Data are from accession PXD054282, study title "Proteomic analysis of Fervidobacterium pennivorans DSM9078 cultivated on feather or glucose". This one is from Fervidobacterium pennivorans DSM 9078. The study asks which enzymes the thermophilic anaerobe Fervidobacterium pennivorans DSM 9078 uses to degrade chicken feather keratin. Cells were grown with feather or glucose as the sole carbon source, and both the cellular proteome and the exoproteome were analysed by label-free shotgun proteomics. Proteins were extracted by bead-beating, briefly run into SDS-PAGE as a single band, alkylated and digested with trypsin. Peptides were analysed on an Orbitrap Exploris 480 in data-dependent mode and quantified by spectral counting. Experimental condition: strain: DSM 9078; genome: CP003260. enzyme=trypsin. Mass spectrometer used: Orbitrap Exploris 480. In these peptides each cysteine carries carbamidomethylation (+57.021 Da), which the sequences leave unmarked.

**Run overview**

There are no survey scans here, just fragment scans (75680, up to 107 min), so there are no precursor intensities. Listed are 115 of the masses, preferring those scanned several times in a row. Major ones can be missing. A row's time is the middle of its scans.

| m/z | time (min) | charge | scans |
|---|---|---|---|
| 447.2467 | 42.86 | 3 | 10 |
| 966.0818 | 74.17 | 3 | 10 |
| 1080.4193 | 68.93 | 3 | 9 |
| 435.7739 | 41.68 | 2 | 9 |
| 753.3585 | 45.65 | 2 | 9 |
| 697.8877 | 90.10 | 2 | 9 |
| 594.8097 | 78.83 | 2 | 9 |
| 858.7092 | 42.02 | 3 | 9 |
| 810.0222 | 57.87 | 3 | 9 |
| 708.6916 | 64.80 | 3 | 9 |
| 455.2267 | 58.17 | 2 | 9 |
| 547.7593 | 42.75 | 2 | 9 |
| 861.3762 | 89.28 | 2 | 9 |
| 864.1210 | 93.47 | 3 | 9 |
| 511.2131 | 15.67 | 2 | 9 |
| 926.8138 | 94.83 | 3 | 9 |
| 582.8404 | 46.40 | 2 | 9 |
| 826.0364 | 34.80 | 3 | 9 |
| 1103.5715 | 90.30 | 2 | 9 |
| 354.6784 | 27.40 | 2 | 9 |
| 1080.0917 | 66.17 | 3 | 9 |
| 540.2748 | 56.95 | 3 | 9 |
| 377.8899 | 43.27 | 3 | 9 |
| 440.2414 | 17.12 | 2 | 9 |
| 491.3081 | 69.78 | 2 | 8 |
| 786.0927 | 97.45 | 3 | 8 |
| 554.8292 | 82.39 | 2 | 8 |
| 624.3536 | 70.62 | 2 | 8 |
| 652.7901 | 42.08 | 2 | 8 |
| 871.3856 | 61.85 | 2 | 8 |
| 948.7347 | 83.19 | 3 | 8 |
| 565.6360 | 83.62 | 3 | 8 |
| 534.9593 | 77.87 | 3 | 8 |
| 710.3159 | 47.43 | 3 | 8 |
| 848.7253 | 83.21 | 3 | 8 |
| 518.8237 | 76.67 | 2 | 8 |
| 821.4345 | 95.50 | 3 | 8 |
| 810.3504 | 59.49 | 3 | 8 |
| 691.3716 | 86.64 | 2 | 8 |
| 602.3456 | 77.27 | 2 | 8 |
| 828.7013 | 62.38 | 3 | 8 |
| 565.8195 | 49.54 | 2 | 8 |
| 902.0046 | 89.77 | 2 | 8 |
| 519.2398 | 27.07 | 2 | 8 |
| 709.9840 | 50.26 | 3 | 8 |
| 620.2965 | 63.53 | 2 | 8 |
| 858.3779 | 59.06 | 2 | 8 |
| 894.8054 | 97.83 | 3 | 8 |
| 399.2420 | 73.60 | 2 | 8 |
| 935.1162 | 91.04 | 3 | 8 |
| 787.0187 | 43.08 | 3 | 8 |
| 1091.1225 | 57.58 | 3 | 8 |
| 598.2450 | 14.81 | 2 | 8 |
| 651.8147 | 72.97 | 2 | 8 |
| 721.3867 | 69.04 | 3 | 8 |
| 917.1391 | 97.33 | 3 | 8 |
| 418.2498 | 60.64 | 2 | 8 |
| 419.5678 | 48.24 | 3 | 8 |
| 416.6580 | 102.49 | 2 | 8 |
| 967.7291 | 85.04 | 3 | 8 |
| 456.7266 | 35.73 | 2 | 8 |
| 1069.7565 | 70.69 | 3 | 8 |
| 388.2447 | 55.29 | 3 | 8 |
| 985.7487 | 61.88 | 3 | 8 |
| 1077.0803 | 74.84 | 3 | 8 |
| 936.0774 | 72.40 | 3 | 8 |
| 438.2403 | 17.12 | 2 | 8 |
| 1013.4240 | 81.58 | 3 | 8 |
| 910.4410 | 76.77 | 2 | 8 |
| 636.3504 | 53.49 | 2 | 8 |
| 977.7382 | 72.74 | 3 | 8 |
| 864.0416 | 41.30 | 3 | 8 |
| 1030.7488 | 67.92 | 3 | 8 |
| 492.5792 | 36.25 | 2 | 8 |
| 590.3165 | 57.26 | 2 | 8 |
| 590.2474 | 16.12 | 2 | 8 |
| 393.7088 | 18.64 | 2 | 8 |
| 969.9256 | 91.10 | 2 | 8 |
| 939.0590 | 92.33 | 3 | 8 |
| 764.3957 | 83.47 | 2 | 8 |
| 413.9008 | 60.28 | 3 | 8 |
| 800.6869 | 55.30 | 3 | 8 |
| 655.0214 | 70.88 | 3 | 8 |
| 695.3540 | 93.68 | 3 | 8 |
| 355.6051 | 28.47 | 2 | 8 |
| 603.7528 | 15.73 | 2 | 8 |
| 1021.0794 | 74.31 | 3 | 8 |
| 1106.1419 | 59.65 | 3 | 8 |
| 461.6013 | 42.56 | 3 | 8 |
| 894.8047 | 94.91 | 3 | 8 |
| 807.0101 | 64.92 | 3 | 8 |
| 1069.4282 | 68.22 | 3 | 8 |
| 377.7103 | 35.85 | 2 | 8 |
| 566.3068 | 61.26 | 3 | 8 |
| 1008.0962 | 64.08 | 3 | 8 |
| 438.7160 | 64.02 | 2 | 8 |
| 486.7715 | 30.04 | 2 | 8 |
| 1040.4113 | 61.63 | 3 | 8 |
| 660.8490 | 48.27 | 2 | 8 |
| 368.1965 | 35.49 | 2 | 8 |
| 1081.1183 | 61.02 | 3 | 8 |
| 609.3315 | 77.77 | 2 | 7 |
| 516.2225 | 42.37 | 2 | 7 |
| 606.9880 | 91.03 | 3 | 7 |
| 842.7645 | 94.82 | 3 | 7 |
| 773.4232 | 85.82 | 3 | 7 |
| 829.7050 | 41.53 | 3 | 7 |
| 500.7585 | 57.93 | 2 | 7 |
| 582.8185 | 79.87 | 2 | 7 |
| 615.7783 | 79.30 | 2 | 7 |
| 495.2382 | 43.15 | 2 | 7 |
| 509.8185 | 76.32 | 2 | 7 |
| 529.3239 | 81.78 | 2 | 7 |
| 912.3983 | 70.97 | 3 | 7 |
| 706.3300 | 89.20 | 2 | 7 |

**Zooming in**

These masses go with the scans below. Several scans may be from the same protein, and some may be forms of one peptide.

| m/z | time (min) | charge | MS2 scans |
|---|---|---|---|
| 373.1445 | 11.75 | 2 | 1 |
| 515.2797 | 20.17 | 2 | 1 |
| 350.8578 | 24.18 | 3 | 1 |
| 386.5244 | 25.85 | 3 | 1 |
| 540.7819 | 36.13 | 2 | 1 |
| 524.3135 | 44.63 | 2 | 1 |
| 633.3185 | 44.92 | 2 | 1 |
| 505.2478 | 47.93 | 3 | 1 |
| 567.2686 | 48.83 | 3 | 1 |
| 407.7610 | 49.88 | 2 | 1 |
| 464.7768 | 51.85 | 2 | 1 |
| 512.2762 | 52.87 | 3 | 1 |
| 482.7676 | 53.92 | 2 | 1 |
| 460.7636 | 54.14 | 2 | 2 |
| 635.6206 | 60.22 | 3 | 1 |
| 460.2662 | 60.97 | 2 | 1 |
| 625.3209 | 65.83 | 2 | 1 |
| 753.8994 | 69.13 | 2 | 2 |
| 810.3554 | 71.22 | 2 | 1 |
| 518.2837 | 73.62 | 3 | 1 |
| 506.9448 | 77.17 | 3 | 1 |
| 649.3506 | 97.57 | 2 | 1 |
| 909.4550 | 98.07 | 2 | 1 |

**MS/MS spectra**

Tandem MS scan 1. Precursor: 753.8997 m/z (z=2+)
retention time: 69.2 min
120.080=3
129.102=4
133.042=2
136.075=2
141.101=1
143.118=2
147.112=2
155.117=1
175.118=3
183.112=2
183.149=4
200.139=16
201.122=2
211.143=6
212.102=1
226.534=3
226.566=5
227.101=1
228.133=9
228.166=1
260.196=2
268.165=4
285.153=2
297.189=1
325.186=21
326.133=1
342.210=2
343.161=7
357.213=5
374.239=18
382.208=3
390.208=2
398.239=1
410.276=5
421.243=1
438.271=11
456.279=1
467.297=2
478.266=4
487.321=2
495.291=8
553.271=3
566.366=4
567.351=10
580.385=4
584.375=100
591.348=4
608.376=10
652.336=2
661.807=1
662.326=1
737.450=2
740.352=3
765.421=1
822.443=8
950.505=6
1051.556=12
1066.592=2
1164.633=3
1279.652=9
Call: NIDITQGLVYSQR, 99%
Explained peaks:
136.08 → immonium Y
175.12 → y1
200.14 → a2
228.13 → b2
326.13 → b3-NH3
343.16 → b3
390.21 → y3
398.24 → internal-QGLV
553.27 → y4
652.34 → y5
765.42 → y6
822.44 → y7
950.51 → y8
1051.56 → y9
1164.63 → y10
1279.65 → y11

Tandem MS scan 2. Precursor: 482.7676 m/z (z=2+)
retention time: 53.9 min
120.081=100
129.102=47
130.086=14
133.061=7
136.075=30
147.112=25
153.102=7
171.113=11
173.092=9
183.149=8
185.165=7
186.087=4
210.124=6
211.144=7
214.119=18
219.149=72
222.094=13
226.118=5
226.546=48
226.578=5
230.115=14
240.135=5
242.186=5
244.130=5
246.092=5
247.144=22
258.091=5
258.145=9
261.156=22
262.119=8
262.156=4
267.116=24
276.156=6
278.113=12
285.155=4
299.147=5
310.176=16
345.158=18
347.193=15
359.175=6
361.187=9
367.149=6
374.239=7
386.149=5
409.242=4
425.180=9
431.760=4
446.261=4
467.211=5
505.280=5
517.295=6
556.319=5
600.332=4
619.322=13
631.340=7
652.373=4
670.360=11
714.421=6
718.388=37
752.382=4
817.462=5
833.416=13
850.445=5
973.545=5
Call: FVVNMINK, 99%
Explained peaks:
120.08 → immonium F
129.10 → y1-H2O
130.09 → y1-NH3
147.11 → y1
219.15 → a2
244.13 → y2-NH3
247.14 → b2
261.16 → y2
345.16 → internal-VNM
359.18 → internal-NMI
374.24 → y3
505.28 → y4
619.32 → y5
718.39 → y6
817.46 → y7

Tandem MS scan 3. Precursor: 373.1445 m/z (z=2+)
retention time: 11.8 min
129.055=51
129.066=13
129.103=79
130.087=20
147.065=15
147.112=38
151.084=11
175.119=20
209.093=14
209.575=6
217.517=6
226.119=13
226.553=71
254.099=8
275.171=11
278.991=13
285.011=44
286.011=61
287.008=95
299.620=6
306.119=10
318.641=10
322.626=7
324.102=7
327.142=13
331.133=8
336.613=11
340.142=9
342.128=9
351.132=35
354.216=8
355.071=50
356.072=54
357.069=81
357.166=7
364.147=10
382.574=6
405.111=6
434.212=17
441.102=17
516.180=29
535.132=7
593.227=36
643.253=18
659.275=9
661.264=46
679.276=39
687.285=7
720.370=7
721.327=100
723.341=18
Call: not identified

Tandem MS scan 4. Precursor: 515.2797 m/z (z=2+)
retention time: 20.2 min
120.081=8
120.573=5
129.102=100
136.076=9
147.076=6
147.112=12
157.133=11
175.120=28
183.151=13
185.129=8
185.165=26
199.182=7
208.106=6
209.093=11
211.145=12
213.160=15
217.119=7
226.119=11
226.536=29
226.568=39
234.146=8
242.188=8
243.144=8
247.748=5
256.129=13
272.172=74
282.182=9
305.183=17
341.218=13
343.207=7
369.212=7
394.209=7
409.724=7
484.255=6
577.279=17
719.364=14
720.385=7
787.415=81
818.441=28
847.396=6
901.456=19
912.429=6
Call: KNPILCER, 95%
Explained peaks:
175.12 → y1
226.12 → b2-NH3
243.14 → b2
394.21 → y6^2
577.28 → y4
787.42 → y6
901.46 → y7

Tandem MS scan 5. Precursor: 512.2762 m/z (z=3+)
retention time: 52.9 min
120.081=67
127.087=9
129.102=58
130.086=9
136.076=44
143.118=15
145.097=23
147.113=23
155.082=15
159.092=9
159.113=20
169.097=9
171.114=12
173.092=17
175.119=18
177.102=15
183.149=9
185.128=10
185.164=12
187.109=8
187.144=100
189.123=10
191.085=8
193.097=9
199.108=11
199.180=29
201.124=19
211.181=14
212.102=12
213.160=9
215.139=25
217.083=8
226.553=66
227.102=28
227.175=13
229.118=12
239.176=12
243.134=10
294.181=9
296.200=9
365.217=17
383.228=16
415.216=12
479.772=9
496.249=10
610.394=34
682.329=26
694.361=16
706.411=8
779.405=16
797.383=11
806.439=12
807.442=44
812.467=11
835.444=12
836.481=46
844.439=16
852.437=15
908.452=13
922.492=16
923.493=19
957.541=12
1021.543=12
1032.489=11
Call: ATDIILESM(+15.99)EKLR, 90%
Explained peaks:
145.10 → a2
155.08 → b2-H2O
173.09 → b2
175.12 → y1
779.41 → y6
908.45 → y7
957.54 → y8-CH4SO
1021.54 → y8

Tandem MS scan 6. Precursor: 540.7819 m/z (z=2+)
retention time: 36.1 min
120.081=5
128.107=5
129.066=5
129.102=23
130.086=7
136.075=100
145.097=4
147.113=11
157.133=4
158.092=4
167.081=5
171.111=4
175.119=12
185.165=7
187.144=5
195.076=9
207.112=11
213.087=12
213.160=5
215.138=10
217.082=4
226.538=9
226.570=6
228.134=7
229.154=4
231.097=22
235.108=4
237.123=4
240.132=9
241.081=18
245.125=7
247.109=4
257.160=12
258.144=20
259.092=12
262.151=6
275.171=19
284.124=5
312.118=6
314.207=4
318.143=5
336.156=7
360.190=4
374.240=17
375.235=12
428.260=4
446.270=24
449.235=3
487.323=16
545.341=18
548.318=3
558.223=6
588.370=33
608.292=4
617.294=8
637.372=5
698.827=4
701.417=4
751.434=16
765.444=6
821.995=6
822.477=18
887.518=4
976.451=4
Call: EEAYTLVQK, 99%
Explained peaks:
129.10 → y1-H2O
130.09 → y1-NH3
136.08 → immonium Y
147.11 → y1
185.17 → internal-LV-CO
187.14 → internal-TL-CO
207.11 → internal-AY-CO
213.16 → internal-LV
215.14 → internal-TL
228.13 → internal-VQ
231.10 → a2
235.11 → internal-AY
241.08 → b2-H2O
257.16 → y2-H2O
258.14 → y2-NH3
259.09 → b2
275.17 → y2
312.12 → b3-H2O
314.21 → internal-TLV
318.14 → internal-AYT-H2O
336.16 → internal-AYT
374.24 → y3
487.32 → y4
588.37 → y5
751.43 → y6
822.48 → y7

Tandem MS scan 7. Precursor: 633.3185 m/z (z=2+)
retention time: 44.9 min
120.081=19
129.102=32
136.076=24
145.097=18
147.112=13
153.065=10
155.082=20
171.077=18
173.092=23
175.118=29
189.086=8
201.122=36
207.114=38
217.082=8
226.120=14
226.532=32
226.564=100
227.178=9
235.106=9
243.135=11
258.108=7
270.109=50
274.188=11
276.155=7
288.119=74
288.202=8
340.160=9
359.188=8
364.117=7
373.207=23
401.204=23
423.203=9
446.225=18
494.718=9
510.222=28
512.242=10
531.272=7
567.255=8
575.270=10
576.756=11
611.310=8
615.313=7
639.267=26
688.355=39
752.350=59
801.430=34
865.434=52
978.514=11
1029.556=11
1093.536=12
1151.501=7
Compared with scan 5, the neutral mass is about 269.18 Da lighter. Shared peaks include that scan's b2. Shifted by that mass: that scan's y6 to 510.22 (y4 here), y7 to 639.27 (y5 here), y8 to 752.35 (y6 here).
Call: ATDIILESM(+15.99)EK, 99%
Explained peaks:
129.10 → y1-H2O
145.10 → a2
147.11 → y1
155.08 → b2-H2O
173.09 → b2
270.11 → b3-H2O
276.16 → y2
288.12 → b3
364.12 → internal-ESM(+15.99)
373.21 → a4
401.20 → b4
446.23 → y4-CH4SO
510.22 → y4
575.27 → y5-CH4SO
639.27 → y5
688.36 → y6-CH4SO
752.35 → y6
801.43 → y7-CH4SO
865.43 → y7
978.51 → y8
1093.54 → y9

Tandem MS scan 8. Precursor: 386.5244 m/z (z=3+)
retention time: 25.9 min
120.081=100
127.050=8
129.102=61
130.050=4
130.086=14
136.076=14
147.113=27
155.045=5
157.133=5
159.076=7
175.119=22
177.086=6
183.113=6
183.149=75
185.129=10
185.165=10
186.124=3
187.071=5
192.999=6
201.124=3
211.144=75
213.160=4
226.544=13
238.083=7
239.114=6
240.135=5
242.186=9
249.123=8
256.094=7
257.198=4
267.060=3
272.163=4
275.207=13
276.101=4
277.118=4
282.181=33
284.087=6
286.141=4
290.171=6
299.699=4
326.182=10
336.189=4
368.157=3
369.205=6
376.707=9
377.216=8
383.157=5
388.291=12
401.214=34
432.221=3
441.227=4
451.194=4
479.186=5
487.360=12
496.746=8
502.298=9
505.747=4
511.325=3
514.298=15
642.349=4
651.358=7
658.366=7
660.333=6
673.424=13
Call: FEETHLPER, 80%; FEETHIPER, 15%
I/L variants: identical fragment masses.
Explained peaks, assuming the first:
120.08 → immonium F
175.12 → y1
249.12 → a2
277.12 → b2
326.18 → y5^2
368.16 → internal-ETH
376.71 → y6^2
401.21 → y3
432.22 → y7-H2O^2
441.23 → y7^2
496.75 → y8-H2O^2
505.75 → y8^2
514.30 → y4
651.36 → y5

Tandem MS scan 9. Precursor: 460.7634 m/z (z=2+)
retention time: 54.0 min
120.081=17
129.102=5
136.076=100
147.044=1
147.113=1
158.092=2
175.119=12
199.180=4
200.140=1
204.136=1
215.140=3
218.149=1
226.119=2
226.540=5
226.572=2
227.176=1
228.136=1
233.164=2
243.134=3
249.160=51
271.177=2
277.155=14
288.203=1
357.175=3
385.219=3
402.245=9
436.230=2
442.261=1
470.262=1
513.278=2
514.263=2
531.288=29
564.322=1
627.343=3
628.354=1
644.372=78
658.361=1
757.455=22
Call: YLIENLR, 99%
Explained peaks:
136.08 → immonium Y
158.09 → y1-NH3
175.12 → y1
199.18 → internal-LI-CO
200.14 → internal-NL-CO
215.14 → internal-IE-CO
227.18 → internal-LI
228.14 → internal-NL
243.13 → internal-IE
249.16 → a2
271.18 → y2-NH3
277.16 → b2
288.20 → y2
357.18 → internal-IEN
385.22 → y3-NH3
402.25 → y3
470.26 → internal-LIEN
513.28 → y4-H2O
514.26 → y4-NH3
531.29 → y4
627.34 → y5-NH3
644.37 → y5
757.46 → y6

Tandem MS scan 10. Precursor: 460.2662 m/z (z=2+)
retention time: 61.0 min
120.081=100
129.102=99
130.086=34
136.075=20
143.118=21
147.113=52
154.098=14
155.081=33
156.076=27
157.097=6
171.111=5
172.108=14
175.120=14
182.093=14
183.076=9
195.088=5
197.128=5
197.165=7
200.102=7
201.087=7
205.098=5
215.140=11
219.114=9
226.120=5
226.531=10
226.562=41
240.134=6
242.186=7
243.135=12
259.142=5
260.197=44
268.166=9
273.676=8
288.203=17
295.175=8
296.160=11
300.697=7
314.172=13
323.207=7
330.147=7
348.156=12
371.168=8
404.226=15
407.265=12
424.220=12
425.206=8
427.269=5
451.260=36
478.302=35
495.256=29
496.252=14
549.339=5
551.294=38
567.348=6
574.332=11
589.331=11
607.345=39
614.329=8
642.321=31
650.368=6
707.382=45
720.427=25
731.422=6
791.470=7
Call: QALEAFLK, 99%
Explained peaks:
120.08 → immonium F
129.10 → y1-H2O
130.09 → y1-NH3
147.11 → y1
172.11 → a2
182.09 → b2-H2O
183.08 → b2-NH3
200.10 → b2
201.09 → internal-EA
215.14 → internal-LE-CO
219.11 → internal-AF
242.19 → y2-H2O
243.14 → internal-LE
260.20 → y2
295.18 → b3-H2O
296.16 → b3-NH3
314.17 → internal-ALE
330.15 → internal-EAF-H2O
348.16 → internal-EAF
407.27 → y3
424.22 → b4-H2O
425.21 → b4-NH3
451.26 → prec-H2O^2
478.30 → y4
495.26 → b5-H2O
589.33 → y5-H2O
607.35 → y5
642.32 → b6-H2O
720.43 → y6
791.47 → y7

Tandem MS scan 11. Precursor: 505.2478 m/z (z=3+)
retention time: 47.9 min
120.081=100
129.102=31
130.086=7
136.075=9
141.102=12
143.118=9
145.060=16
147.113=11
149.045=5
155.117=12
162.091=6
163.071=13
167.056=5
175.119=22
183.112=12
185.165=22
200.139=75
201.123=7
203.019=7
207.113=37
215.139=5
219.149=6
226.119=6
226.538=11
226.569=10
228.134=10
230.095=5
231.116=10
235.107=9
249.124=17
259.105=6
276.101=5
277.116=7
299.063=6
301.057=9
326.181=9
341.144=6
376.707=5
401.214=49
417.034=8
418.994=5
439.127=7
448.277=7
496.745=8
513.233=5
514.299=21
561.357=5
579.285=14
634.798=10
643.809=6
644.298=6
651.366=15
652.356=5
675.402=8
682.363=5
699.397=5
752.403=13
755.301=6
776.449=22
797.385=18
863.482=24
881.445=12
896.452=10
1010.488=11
Call: NIEFEETHLPER, 99%
Explained peaks:
120.08 → immonium F
175.12 → y1
200.14 → a2
228.13 → b2
249.12 → internal-EF-CO
277.12 → internal-EF
326.18 → y5^2
376.71 → y6^2
401.21 → y3
496.75 → y8-H2O^2
514.30 → y4
579.29 → y9^2
634.80 → y10-H2O^2
643.81 → y10^2
651.37 → y5
752.40 → y6
881.45 → y7
1010.49 → y8

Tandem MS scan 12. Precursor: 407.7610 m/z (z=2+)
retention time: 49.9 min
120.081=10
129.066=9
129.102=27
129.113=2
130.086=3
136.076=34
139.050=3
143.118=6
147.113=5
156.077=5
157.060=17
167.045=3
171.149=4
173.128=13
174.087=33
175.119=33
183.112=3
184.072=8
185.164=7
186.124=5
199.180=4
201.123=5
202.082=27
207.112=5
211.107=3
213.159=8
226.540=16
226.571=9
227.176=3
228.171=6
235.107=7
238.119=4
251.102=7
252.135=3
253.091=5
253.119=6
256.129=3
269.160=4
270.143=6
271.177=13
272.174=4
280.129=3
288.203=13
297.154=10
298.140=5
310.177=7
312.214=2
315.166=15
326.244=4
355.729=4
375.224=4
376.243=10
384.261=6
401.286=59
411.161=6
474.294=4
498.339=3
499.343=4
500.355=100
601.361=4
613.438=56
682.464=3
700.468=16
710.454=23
Call: NSLVLIR, 99%
Explained peaks:
129.11 → immonium R
173.13 → internal-SL-CO
174.09 → a2
175.12 → y1
183.11 → internal-SL-H2O
184.07 → b2-H2O
185.16 → internal-LV-CO
199.18 → internal-LI-CO
201.12 → internal-SL
202.08 → b2
213.16 → internal-LV
227.18 → internal-LI
271.18 → y2-NH3
288.20 → y2
297.15 → b3-H2O
298.14 → b3-NH3
315.17 → b3
326.24 → internal-LVL
384.26 → y3-NH3
401.29 → y3
500.36 → y4
613.44 → y5
682.46 → y6-H2O
700.47 → y6

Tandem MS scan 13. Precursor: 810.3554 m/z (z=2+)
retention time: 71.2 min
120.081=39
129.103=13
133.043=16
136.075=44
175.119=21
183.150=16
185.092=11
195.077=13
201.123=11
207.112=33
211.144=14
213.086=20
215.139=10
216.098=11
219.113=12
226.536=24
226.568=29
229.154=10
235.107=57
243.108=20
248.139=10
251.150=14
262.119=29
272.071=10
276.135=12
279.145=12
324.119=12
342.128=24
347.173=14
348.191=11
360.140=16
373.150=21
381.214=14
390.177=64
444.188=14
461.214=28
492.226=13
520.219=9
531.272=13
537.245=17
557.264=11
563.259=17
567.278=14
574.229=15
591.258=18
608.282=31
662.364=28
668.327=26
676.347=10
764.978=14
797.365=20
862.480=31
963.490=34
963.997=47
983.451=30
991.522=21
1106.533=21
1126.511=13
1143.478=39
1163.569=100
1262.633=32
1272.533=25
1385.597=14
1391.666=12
Call: YALECWETGESFK, 99%
Explained peaks:
120.08 → immonium F
129.10 → y1-H2O
133.04 → immonium C(cam)
136.08 → immonium Y
207.11 → a2
235.11 → b2
348.19 → b3
381.21 → y3
390.18 → y7-H2O^2
492.23 → y8^2
567.28 → y5
668.33 → y6
797.37 → y7
983.45 → y8
1143.48 → y9
1272.53 → y10
1385.60 → y11

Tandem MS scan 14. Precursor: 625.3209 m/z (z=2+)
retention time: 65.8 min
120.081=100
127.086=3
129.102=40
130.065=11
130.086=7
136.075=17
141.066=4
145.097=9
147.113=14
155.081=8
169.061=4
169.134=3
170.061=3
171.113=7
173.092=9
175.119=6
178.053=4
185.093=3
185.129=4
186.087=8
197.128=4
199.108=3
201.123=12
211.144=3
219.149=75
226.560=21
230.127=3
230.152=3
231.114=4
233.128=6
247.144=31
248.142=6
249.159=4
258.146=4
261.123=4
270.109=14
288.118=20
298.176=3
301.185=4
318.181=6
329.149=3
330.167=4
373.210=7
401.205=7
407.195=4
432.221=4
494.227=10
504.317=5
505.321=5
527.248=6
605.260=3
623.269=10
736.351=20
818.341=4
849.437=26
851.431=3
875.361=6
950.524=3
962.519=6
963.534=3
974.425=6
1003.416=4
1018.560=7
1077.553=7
Compared with scan 7, this peptide measures about 16.00 Da lighter. The peaks in common include that scan's b2, b3, b4 and y1. Shifted by that mass: scan 7's y4 to 494.23, y5 to 623.27, y6 to 736.35, y7 to 849.44, y8 to 962.52.
Call: ATDIILESMEK, 99%
Explained peaks:
129.10 → y1-H2O
130.09 → y1-NH3
145.10 → a2
147.11 → y1
155.08 → b2-H2O
173.09 → b2
258.15 → y2-H2O
270.11 → b3-H2O
288.12 → b3
330.17 → internal-TDI
373.21 → a4
401.21 → b4
407.20 → y3
494.23 → y4
605.26 → y5-H2O
623.27 → y5
736.35 → y6
849.44 → y7
962.52 → y8
1077.55 → y9

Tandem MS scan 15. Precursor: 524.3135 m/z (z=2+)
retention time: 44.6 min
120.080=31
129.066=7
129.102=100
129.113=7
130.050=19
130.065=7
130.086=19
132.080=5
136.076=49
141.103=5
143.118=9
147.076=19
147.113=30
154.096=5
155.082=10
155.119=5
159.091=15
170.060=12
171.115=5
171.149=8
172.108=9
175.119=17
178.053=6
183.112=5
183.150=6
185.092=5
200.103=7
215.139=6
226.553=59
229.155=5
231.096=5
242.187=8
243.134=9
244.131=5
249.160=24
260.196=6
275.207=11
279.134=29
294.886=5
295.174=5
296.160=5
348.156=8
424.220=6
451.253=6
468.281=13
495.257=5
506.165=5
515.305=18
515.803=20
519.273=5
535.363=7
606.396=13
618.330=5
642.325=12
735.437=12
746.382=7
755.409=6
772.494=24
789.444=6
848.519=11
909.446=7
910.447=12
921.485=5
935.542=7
Against scan 10, the neutral mass is about 128.09 Da heavier. The peaks in common include scan 10's b2 and y1. Shifted by that mass: that scan's y3 to 535.36 (y4 here), y4 to 606.40 (y5 here), y5 to 735.44 (y6 here), y6 to 848.52 (y7 here).
Call: QALEAFLKK, 99%
Explained peaks:
120.08 → immonium F
129.10 → y1-H2O
130.09 → y1-NH3
147.11 → y1
172.11 → a2
200.10 → b2
275.21 → y2
295.17 → b3-H2O
296.16 → b3-NH3
348.16 → internal-EAF
424.22 → b4-H2O
451.25 → b8^2
495.26 → b5-H2O
515.31 → prec-H2O^2
515.80 → prec-NH3^2
535.36 → y4
606.40 → y5
642.33 → b6-H2O
735.44 → y6
755.41 → b7-H2O
848.52 → y7

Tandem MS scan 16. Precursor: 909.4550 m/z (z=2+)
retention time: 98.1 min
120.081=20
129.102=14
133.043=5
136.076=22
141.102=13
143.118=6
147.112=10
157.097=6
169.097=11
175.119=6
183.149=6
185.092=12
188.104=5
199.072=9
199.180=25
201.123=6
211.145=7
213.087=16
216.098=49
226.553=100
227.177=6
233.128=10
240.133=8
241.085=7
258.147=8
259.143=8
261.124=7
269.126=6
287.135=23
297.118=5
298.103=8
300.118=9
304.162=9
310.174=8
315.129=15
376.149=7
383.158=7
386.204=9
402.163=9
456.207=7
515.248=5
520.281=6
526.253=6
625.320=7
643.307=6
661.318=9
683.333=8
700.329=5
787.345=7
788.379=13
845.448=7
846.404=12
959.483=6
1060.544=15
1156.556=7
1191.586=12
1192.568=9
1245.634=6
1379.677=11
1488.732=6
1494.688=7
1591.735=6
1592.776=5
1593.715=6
Call: ILPDSTMTIYYMLEK, 99%
Explained peaks:
129.10 → y1-H2O
136.08 → immonium Y
147.11 → y1
199.18 → a2
227.18 → b2
258.15 → y2-H2O
300.12 → internal-PDS
520.28 → y4
683.33 → y5
846.40 → y6
959.48 → y7
1060.54 → y8
1191.59 → y9
1379.68 → y11
1494.69 → y12
1591.74 → y13

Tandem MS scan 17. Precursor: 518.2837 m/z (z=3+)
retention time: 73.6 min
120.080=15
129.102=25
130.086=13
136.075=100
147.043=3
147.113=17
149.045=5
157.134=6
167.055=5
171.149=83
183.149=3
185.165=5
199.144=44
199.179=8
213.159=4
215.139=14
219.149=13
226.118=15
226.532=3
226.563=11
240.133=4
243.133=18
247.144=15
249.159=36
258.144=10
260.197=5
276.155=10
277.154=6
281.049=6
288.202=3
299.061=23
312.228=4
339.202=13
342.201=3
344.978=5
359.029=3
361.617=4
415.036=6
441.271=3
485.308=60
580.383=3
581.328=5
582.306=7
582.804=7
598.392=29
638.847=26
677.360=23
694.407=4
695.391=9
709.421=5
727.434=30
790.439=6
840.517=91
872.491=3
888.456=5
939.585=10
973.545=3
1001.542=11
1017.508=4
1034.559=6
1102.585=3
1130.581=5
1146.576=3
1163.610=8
Against scan 9, this peptide measures about 632.32 Da heavier. The peaks in common include scan 9's b2. Shifted by that mass: scan 9's y3 to 1034.56 (y8 here), y4 to 1163.61 (y9 here).
Call: YLIENLRVFEEK, 99%
Explained peaks:
120.08 → immonium F
129.10 → y1-H2O
130.09 → y1-NH3
136.08 → immonium Y
147.11 → y1
249.16 → a2
258.14 → y2-H2O
276.16 → y2
277.15 → b2
582.31 → y9^2
582.80 → y9^2 isotope
638.85 → y10^2
695.39 → y11^2
1034.56 → y8
1146.58 → y9-NH3
1163.61 → y9

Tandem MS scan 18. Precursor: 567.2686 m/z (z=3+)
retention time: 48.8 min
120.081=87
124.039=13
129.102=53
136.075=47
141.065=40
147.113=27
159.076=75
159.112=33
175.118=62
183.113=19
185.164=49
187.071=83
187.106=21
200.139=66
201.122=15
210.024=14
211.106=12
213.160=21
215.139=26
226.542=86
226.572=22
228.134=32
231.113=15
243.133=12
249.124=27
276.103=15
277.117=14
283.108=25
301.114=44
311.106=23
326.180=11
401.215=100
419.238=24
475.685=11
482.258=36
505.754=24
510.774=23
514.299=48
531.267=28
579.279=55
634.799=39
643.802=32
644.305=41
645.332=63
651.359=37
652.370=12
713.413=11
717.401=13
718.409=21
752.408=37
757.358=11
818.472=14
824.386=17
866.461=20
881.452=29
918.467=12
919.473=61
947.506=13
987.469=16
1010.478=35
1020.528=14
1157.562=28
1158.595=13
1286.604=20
Against scan 11, this peptide measures about 186.06 Da heavier. The peaks in common include scan 11's y4, y5, y5^2, y6, y7, y8, y9^2 and y10^2.
Call: GENIEFEETHLPER, 99%
Explained peaks:
120.08 → immonium F
159.08 → a2
175.12 → y1
187.07 → b2
200.14 → internal-NI-CO
215.14 → internal-IE-CO
228.13 → internal-NI
243.13 → internal-IE
249.12 → internal-EF-CO
277.12 → internal-EF
283.11 → b3-H2O
301.11 → b3
326.18 → y5^2
401.22 → y3
505.75 → y8^2
514.30 → y4
579.28 → y9^2
634.80 → y10-H2O^2
643.80 → y10^2
644.31 → y10^2 isotope
651.36 → y5
752.41 → y6
757.36 → y12^2
881.45 → y7
1010.48 → y8
1157.56 → y9
1286.60 → y10

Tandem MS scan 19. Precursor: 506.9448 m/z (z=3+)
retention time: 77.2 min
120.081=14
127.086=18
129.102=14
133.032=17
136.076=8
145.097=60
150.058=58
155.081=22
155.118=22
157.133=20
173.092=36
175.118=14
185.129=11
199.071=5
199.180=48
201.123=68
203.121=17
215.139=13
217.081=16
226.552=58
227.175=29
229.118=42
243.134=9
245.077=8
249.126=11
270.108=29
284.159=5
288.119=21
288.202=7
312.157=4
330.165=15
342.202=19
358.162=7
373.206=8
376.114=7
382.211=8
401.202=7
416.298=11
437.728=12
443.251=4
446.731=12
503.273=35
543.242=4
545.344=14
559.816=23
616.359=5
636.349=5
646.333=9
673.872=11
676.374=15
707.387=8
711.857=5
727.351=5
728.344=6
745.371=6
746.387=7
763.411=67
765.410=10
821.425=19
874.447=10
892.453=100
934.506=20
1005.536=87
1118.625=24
Against scan 5, this peptide measures about 15.99 Da lighter. The peaks in common include scan 5's b2 and y1. Moved by the same mass: that scan's y6 to 763.41, y7 to 892.45, y8 to 1005.54.
Call: ATDIILESMEKLR, 99%
Explained peaks:
145.10 → a2
155.08 → b2-H2O
173.09 → b2
175.12 → y1
199.07 → internal-TD-H2O
199.18 → internal-II-CO
201.12 → internal-DI-CO
215.14 → internal-LE-CO
217.08 → internal-TD
227.18 → internal-II
229.12 → internal-DI
243.13 → internal-LE
270.11 → b3-H2O
288.12 → b3
288.20 → y2
312.16 → internal-TDI-H2O
330.17 → internal-TDI
342.20 → internal-DII
373.21 → y6-H2O^2
382.21 → y6^2
401.20 → b4
416.30 → y3
437.73 → y7-H2O^2
443.25 → internal-TDII
446.73 → y7^2
503.27 → y8^2
545.34 → y4
559.82 → y9^2
616.36 → y10^2
673.87 → y11^2
676.37 → y5
746.39 → y6-NH3
763.41 → y6
874.45 → y7-H2O
892.45 → y7
1005.54 → y8
1118.63 → y9
Another precursor seems to contribute: VMEDILNAFREGK, charge 3, m/z 507.93; its peaks: y5 636.35, y6 707.39, y7 821.43, y8 934.51

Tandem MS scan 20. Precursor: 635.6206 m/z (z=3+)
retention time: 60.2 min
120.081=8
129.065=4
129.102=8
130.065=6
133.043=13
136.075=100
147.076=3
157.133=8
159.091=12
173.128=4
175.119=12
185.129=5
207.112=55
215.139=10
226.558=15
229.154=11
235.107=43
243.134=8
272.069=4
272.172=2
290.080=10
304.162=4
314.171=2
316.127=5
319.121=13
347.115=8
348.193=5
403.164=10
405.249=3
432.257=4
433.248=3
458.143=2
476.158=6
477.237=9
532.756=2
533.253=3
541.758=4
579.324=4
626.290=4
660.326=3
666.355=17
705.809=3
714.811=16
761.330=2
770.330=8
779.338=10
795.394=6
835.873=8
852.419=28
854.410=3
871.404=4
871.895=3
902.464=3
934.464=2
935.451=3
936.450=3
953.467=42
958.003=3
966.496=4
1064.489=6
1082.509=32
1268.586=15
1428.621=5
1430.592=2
Compared with scan 13, the neutral mass is about 285.14 Da heavier. The peaks in common include scan 13's b2 and b3. Shifted by that mass: that scan's y3 to 666.36 (y5 here), y5 to 852.42 (y7 here), y6 to 953.47 (y8 here), y7 to 1082.51 (y9 here), y8 to 1268.59 (y10 here).
Call: YALECWETGESFKER, 99%
Explained peaks:
120.08 → immonium F
133.04 → immonium C(cam)
136.08 → immonium Y
157.13 → internal-AL-CO
159.09 → immonium W
175.12 → y1
185.13 → internal-AL
207.11 → a2
215.14 → internal-LE-CO
235.11 → b2
243.13 → internal-LE
272.07 → internal-EC-H2O
290.08 → internal-EC
304.16 → y2
314.17 → internal-ALE
316.13 → internal-WE
319.12 → internal-CW-CO
347.12 → internal-CW
348.19 → b3
403.16 → internal-LEC
432.26 → y3
476.16 → internal-ECW
477.24 → b4
532.76 → y9-H2O^2
533.25 → y9-H2O^2 isotope
541.76 → y9^2
579.32 → y4
626.29 → y10-NH3^2
666.36 → y5
705.81 → y11-H2O^2
714.81 → y11^2
770.33 → y12-H2O^2
779.34 → y12^2
795.39 → y6
835.87 → y13^2
852.42 → y7
871.40 → y14^2
935.45 → y8-H2O
936.45 → y8-NH3
953.47 → y8
1064.49 → y9-H2O
1082.51 → y9
1268.59 → y10
1428.62 → y11

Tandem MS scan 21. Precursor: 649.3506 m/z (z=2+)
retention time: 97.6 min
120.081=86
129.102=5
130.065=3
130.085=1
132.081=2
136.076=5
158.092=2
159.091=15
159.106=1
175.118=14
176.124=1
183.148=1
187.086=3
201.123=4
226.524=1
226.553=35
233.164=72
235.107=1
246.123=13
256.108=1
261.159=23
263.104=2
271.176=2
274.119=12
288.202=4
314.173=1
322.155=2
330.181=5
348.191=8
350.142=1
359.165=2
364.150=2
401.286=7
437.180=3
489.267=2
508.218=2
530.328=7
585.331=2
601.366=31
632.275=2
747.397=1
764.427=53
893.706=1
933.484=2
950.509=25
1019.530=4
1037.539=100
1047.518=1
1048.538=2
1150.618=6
Call: FLSWYAELLR, 99%
Explained peaks:
120.08 → immonium F
136.08 → immonium Y
158.09 → y1-NH3
159.09 → immonium W
175.12 → y1
176.12 → y1 isotope
201.12 → internal-LS
233.16 → a2
235.11 → internal-YA
246.12 → internal-SW-CO
256.11 → internal-SW-H2O
261.16 → b2
271.18 → y2-NH3
274.12 → internal-SW
288.20 → y2
314.17 → internal-AEL
330.18 → b3-H2O
348.19 → b3
364.15 → internal-YAE
401.29 → y3
437.18 → internal-SWY
508.22 → internal-SWYA
530.33 → y4
601.37 → y5
747.40 → y6-NH3
764.43 → y6
933.48 → y7-NH3
950.51 → y7
1019.53 → y8-H2O
1037.54 → y8
1150.62 → y9

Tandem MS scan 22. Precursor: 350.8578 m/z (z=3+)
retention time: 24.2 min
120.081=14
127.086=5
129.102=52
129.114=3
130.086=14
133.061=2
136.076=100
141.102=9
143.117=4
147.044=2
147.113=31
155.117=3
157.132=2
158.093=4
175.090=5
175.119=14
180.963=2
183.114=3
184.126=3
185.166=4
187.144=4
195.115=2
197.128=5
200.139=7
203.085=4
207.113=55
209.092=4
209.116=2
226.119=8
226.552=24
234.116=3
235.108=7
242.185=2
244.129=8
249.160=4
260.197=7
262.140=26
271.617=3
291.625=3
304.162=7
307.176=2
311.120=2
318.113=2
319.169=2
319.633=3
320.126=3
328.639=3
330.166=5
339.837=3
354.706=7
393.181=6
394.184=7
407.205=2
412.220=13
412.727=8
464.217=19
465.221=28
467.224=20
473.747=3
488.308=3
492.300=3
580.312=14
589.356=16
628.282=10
Call: NIDKIYER, 99%
Explained peaks:
129.11 → immonium R
136.08 → immonium Y
158.09 → y1-NH3
175.12 → y1
200.14 → a2
234.12 → y3^2
304.16 → y2
354.71 → y5^2
412.22 → y6^2
467.22 → y3
580.31 → y4

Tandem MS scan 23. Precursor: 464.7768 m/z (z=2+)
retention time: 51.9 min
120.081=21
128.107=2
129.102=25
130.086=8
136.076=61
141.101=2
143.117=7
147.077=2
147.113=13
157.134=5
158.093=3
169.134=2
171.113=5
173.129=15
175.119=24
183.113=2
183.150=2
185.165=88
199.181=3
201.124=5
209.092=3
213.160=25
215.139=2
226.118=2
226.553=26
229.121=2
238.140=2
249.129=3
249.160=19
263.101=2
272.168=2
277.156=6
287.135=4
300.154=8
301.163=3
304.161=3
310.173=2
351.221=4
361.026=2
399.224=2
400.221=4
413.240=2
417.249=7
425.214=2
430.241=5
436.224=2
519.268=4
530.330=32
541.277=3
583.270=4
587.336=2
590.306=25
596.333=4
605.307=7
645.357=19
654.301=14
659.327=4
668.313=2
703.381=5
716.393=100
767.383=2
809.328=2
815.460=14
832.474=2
Call: LVADIIER, 99%
Explained peaks:
143.12 → internal-VA-CO
158.09 → y1-NH3
171.11 → internal-VA
175.12 → y1
185.17 → a2
213.16 → b2
287.14 → y2-NH3
300.15 → internal-ADI
304.16 → y2
399.22 → b4
400.22 → y3-NH3
413.24 → internal-ADII
417.25 → y3
530.33 → y4
645.36 → y5
716.39 → y6
815.46 → y7

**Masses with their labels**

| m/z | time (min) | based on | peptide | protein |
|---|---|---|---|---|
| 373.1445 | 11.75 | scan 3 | unlabelled | - |
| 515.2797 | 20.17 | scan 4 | KNPILCER | Adenylosuccinate lyase (H9UEU3) |
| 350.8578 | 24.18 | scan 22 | NIDKIYER | Adenylosuccinate lyase (H9UEU3) |
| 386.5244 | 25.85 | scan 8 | FEETHLPER (I or L uncertain) | Family 4 glycosyl hydrolase, alpha-galactosidase/6-phospho-beta-glucosidase (H9UE27) |
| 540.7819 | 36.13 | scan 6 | EEAYTLVQK | Adenylosuccinate lyase (H9UEU3) |
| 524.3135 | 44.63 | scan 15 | QALEAFLKK | Family 4 glycosyl hydrolase, alpha-galactosidase/6-phospho-beta-glucosidase (H9UE27) |
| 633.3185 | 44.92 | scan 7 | ATDIILESM(+15.99)EK | Adenylosuccinate lyase (H9UEU3) |
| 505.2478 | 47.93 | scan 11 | NIEFEETHLPER | Family 4 glycosyl hydrolase, alpha-galactosidase/6-phospho-beta-glucosidase (H9UE27) |
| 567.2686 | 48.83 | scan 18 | GENIEFEETHLPER | Family 4 glycosyl hydrolase, alpha-galactosidase/6-phospho-beta-glucosidase (H9UE27) |
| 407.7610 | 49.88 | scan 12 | NSLVLIR | Adenylosuccinate lyase (H9UEU3) |
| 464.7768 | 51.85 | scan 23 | LVADIIER | Family 4 glycosyl hydrolase, alpha-galactosidase/6-phospho-beta-glucosidase (H9UE27) |
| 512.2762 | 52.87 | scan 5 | ATDIILESM(+15.99)EKLR | Adenylosuccinate lyase (H9UEU3) |
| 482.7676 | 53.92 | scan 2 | FVVNMINK | Family 4 glycosyl hydrolase, alpha-galactosidase/6-phospho-beta-glucosidase (H9UE27) |
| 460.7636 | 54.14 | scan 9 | YLIENLR | Adenylosuccinate lyase (H9UEU3) |
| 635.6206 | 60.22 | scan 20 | YALECWETGESFKER | Adenylosuccinate lyase (H9UEU3) |
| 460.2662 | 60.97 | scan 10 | QALEAFLK | Family 4 glycosyl hydrolase, alpha-galactosidase/6-phospho-beta-glucosidase (H9UE27) |
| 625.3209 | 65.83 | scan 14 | ATDIILESMEK | Adenylosuccinate lyase (H9UEU3) |
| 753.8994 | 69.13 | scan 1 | NIDITQGLVYSQR | Adenylosuccinate lyase (H9UEU3) |
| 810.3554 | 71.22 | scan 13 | YALECWETGESFK | Adenylosuccinate lyase (H9UEU3) |
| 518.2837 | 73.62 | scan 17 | YLIENLRVFEEK | Adenylosuccinate lyase (H9UEU3) |
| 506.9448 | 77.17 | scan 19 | ATDIILESMEKLR | Adenylosuccinate lyase (H9UEU3) |
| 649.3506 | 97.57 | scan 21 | FLSWYAELLR | Adenylosuccinate lyase (H9UEU3) |
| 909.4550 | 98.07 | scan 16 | ILPDSTMTIYYMLEK | Adenylosuccinate lyase (H9UEU3) |

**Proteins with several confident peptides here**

- Scans 1, 4, 5, 6, 7, 9, 12, 13, 14, 16, 17, 19, 20, 21 and 22: 13 peptides of Adenylosuccinate lyase (Ferpe_1988, H9UEU3). These scans cover residues 102-121, 154-163, 269-276, 312-326, 329-340, 344-356, 369-392 and 420-427 of its 431 residues.
- Scans 2, 8, 10, 11, 15, 18 and 23: 7 peptides of Family 4 glycosyl hydrolase, alpha-galactosidase/6-phospho-beta-glucosidase (Ferpe_1714, H9UE27). These scans cover residues 367-374, 394-407, 422-430 and 434-441 of its 472 residues.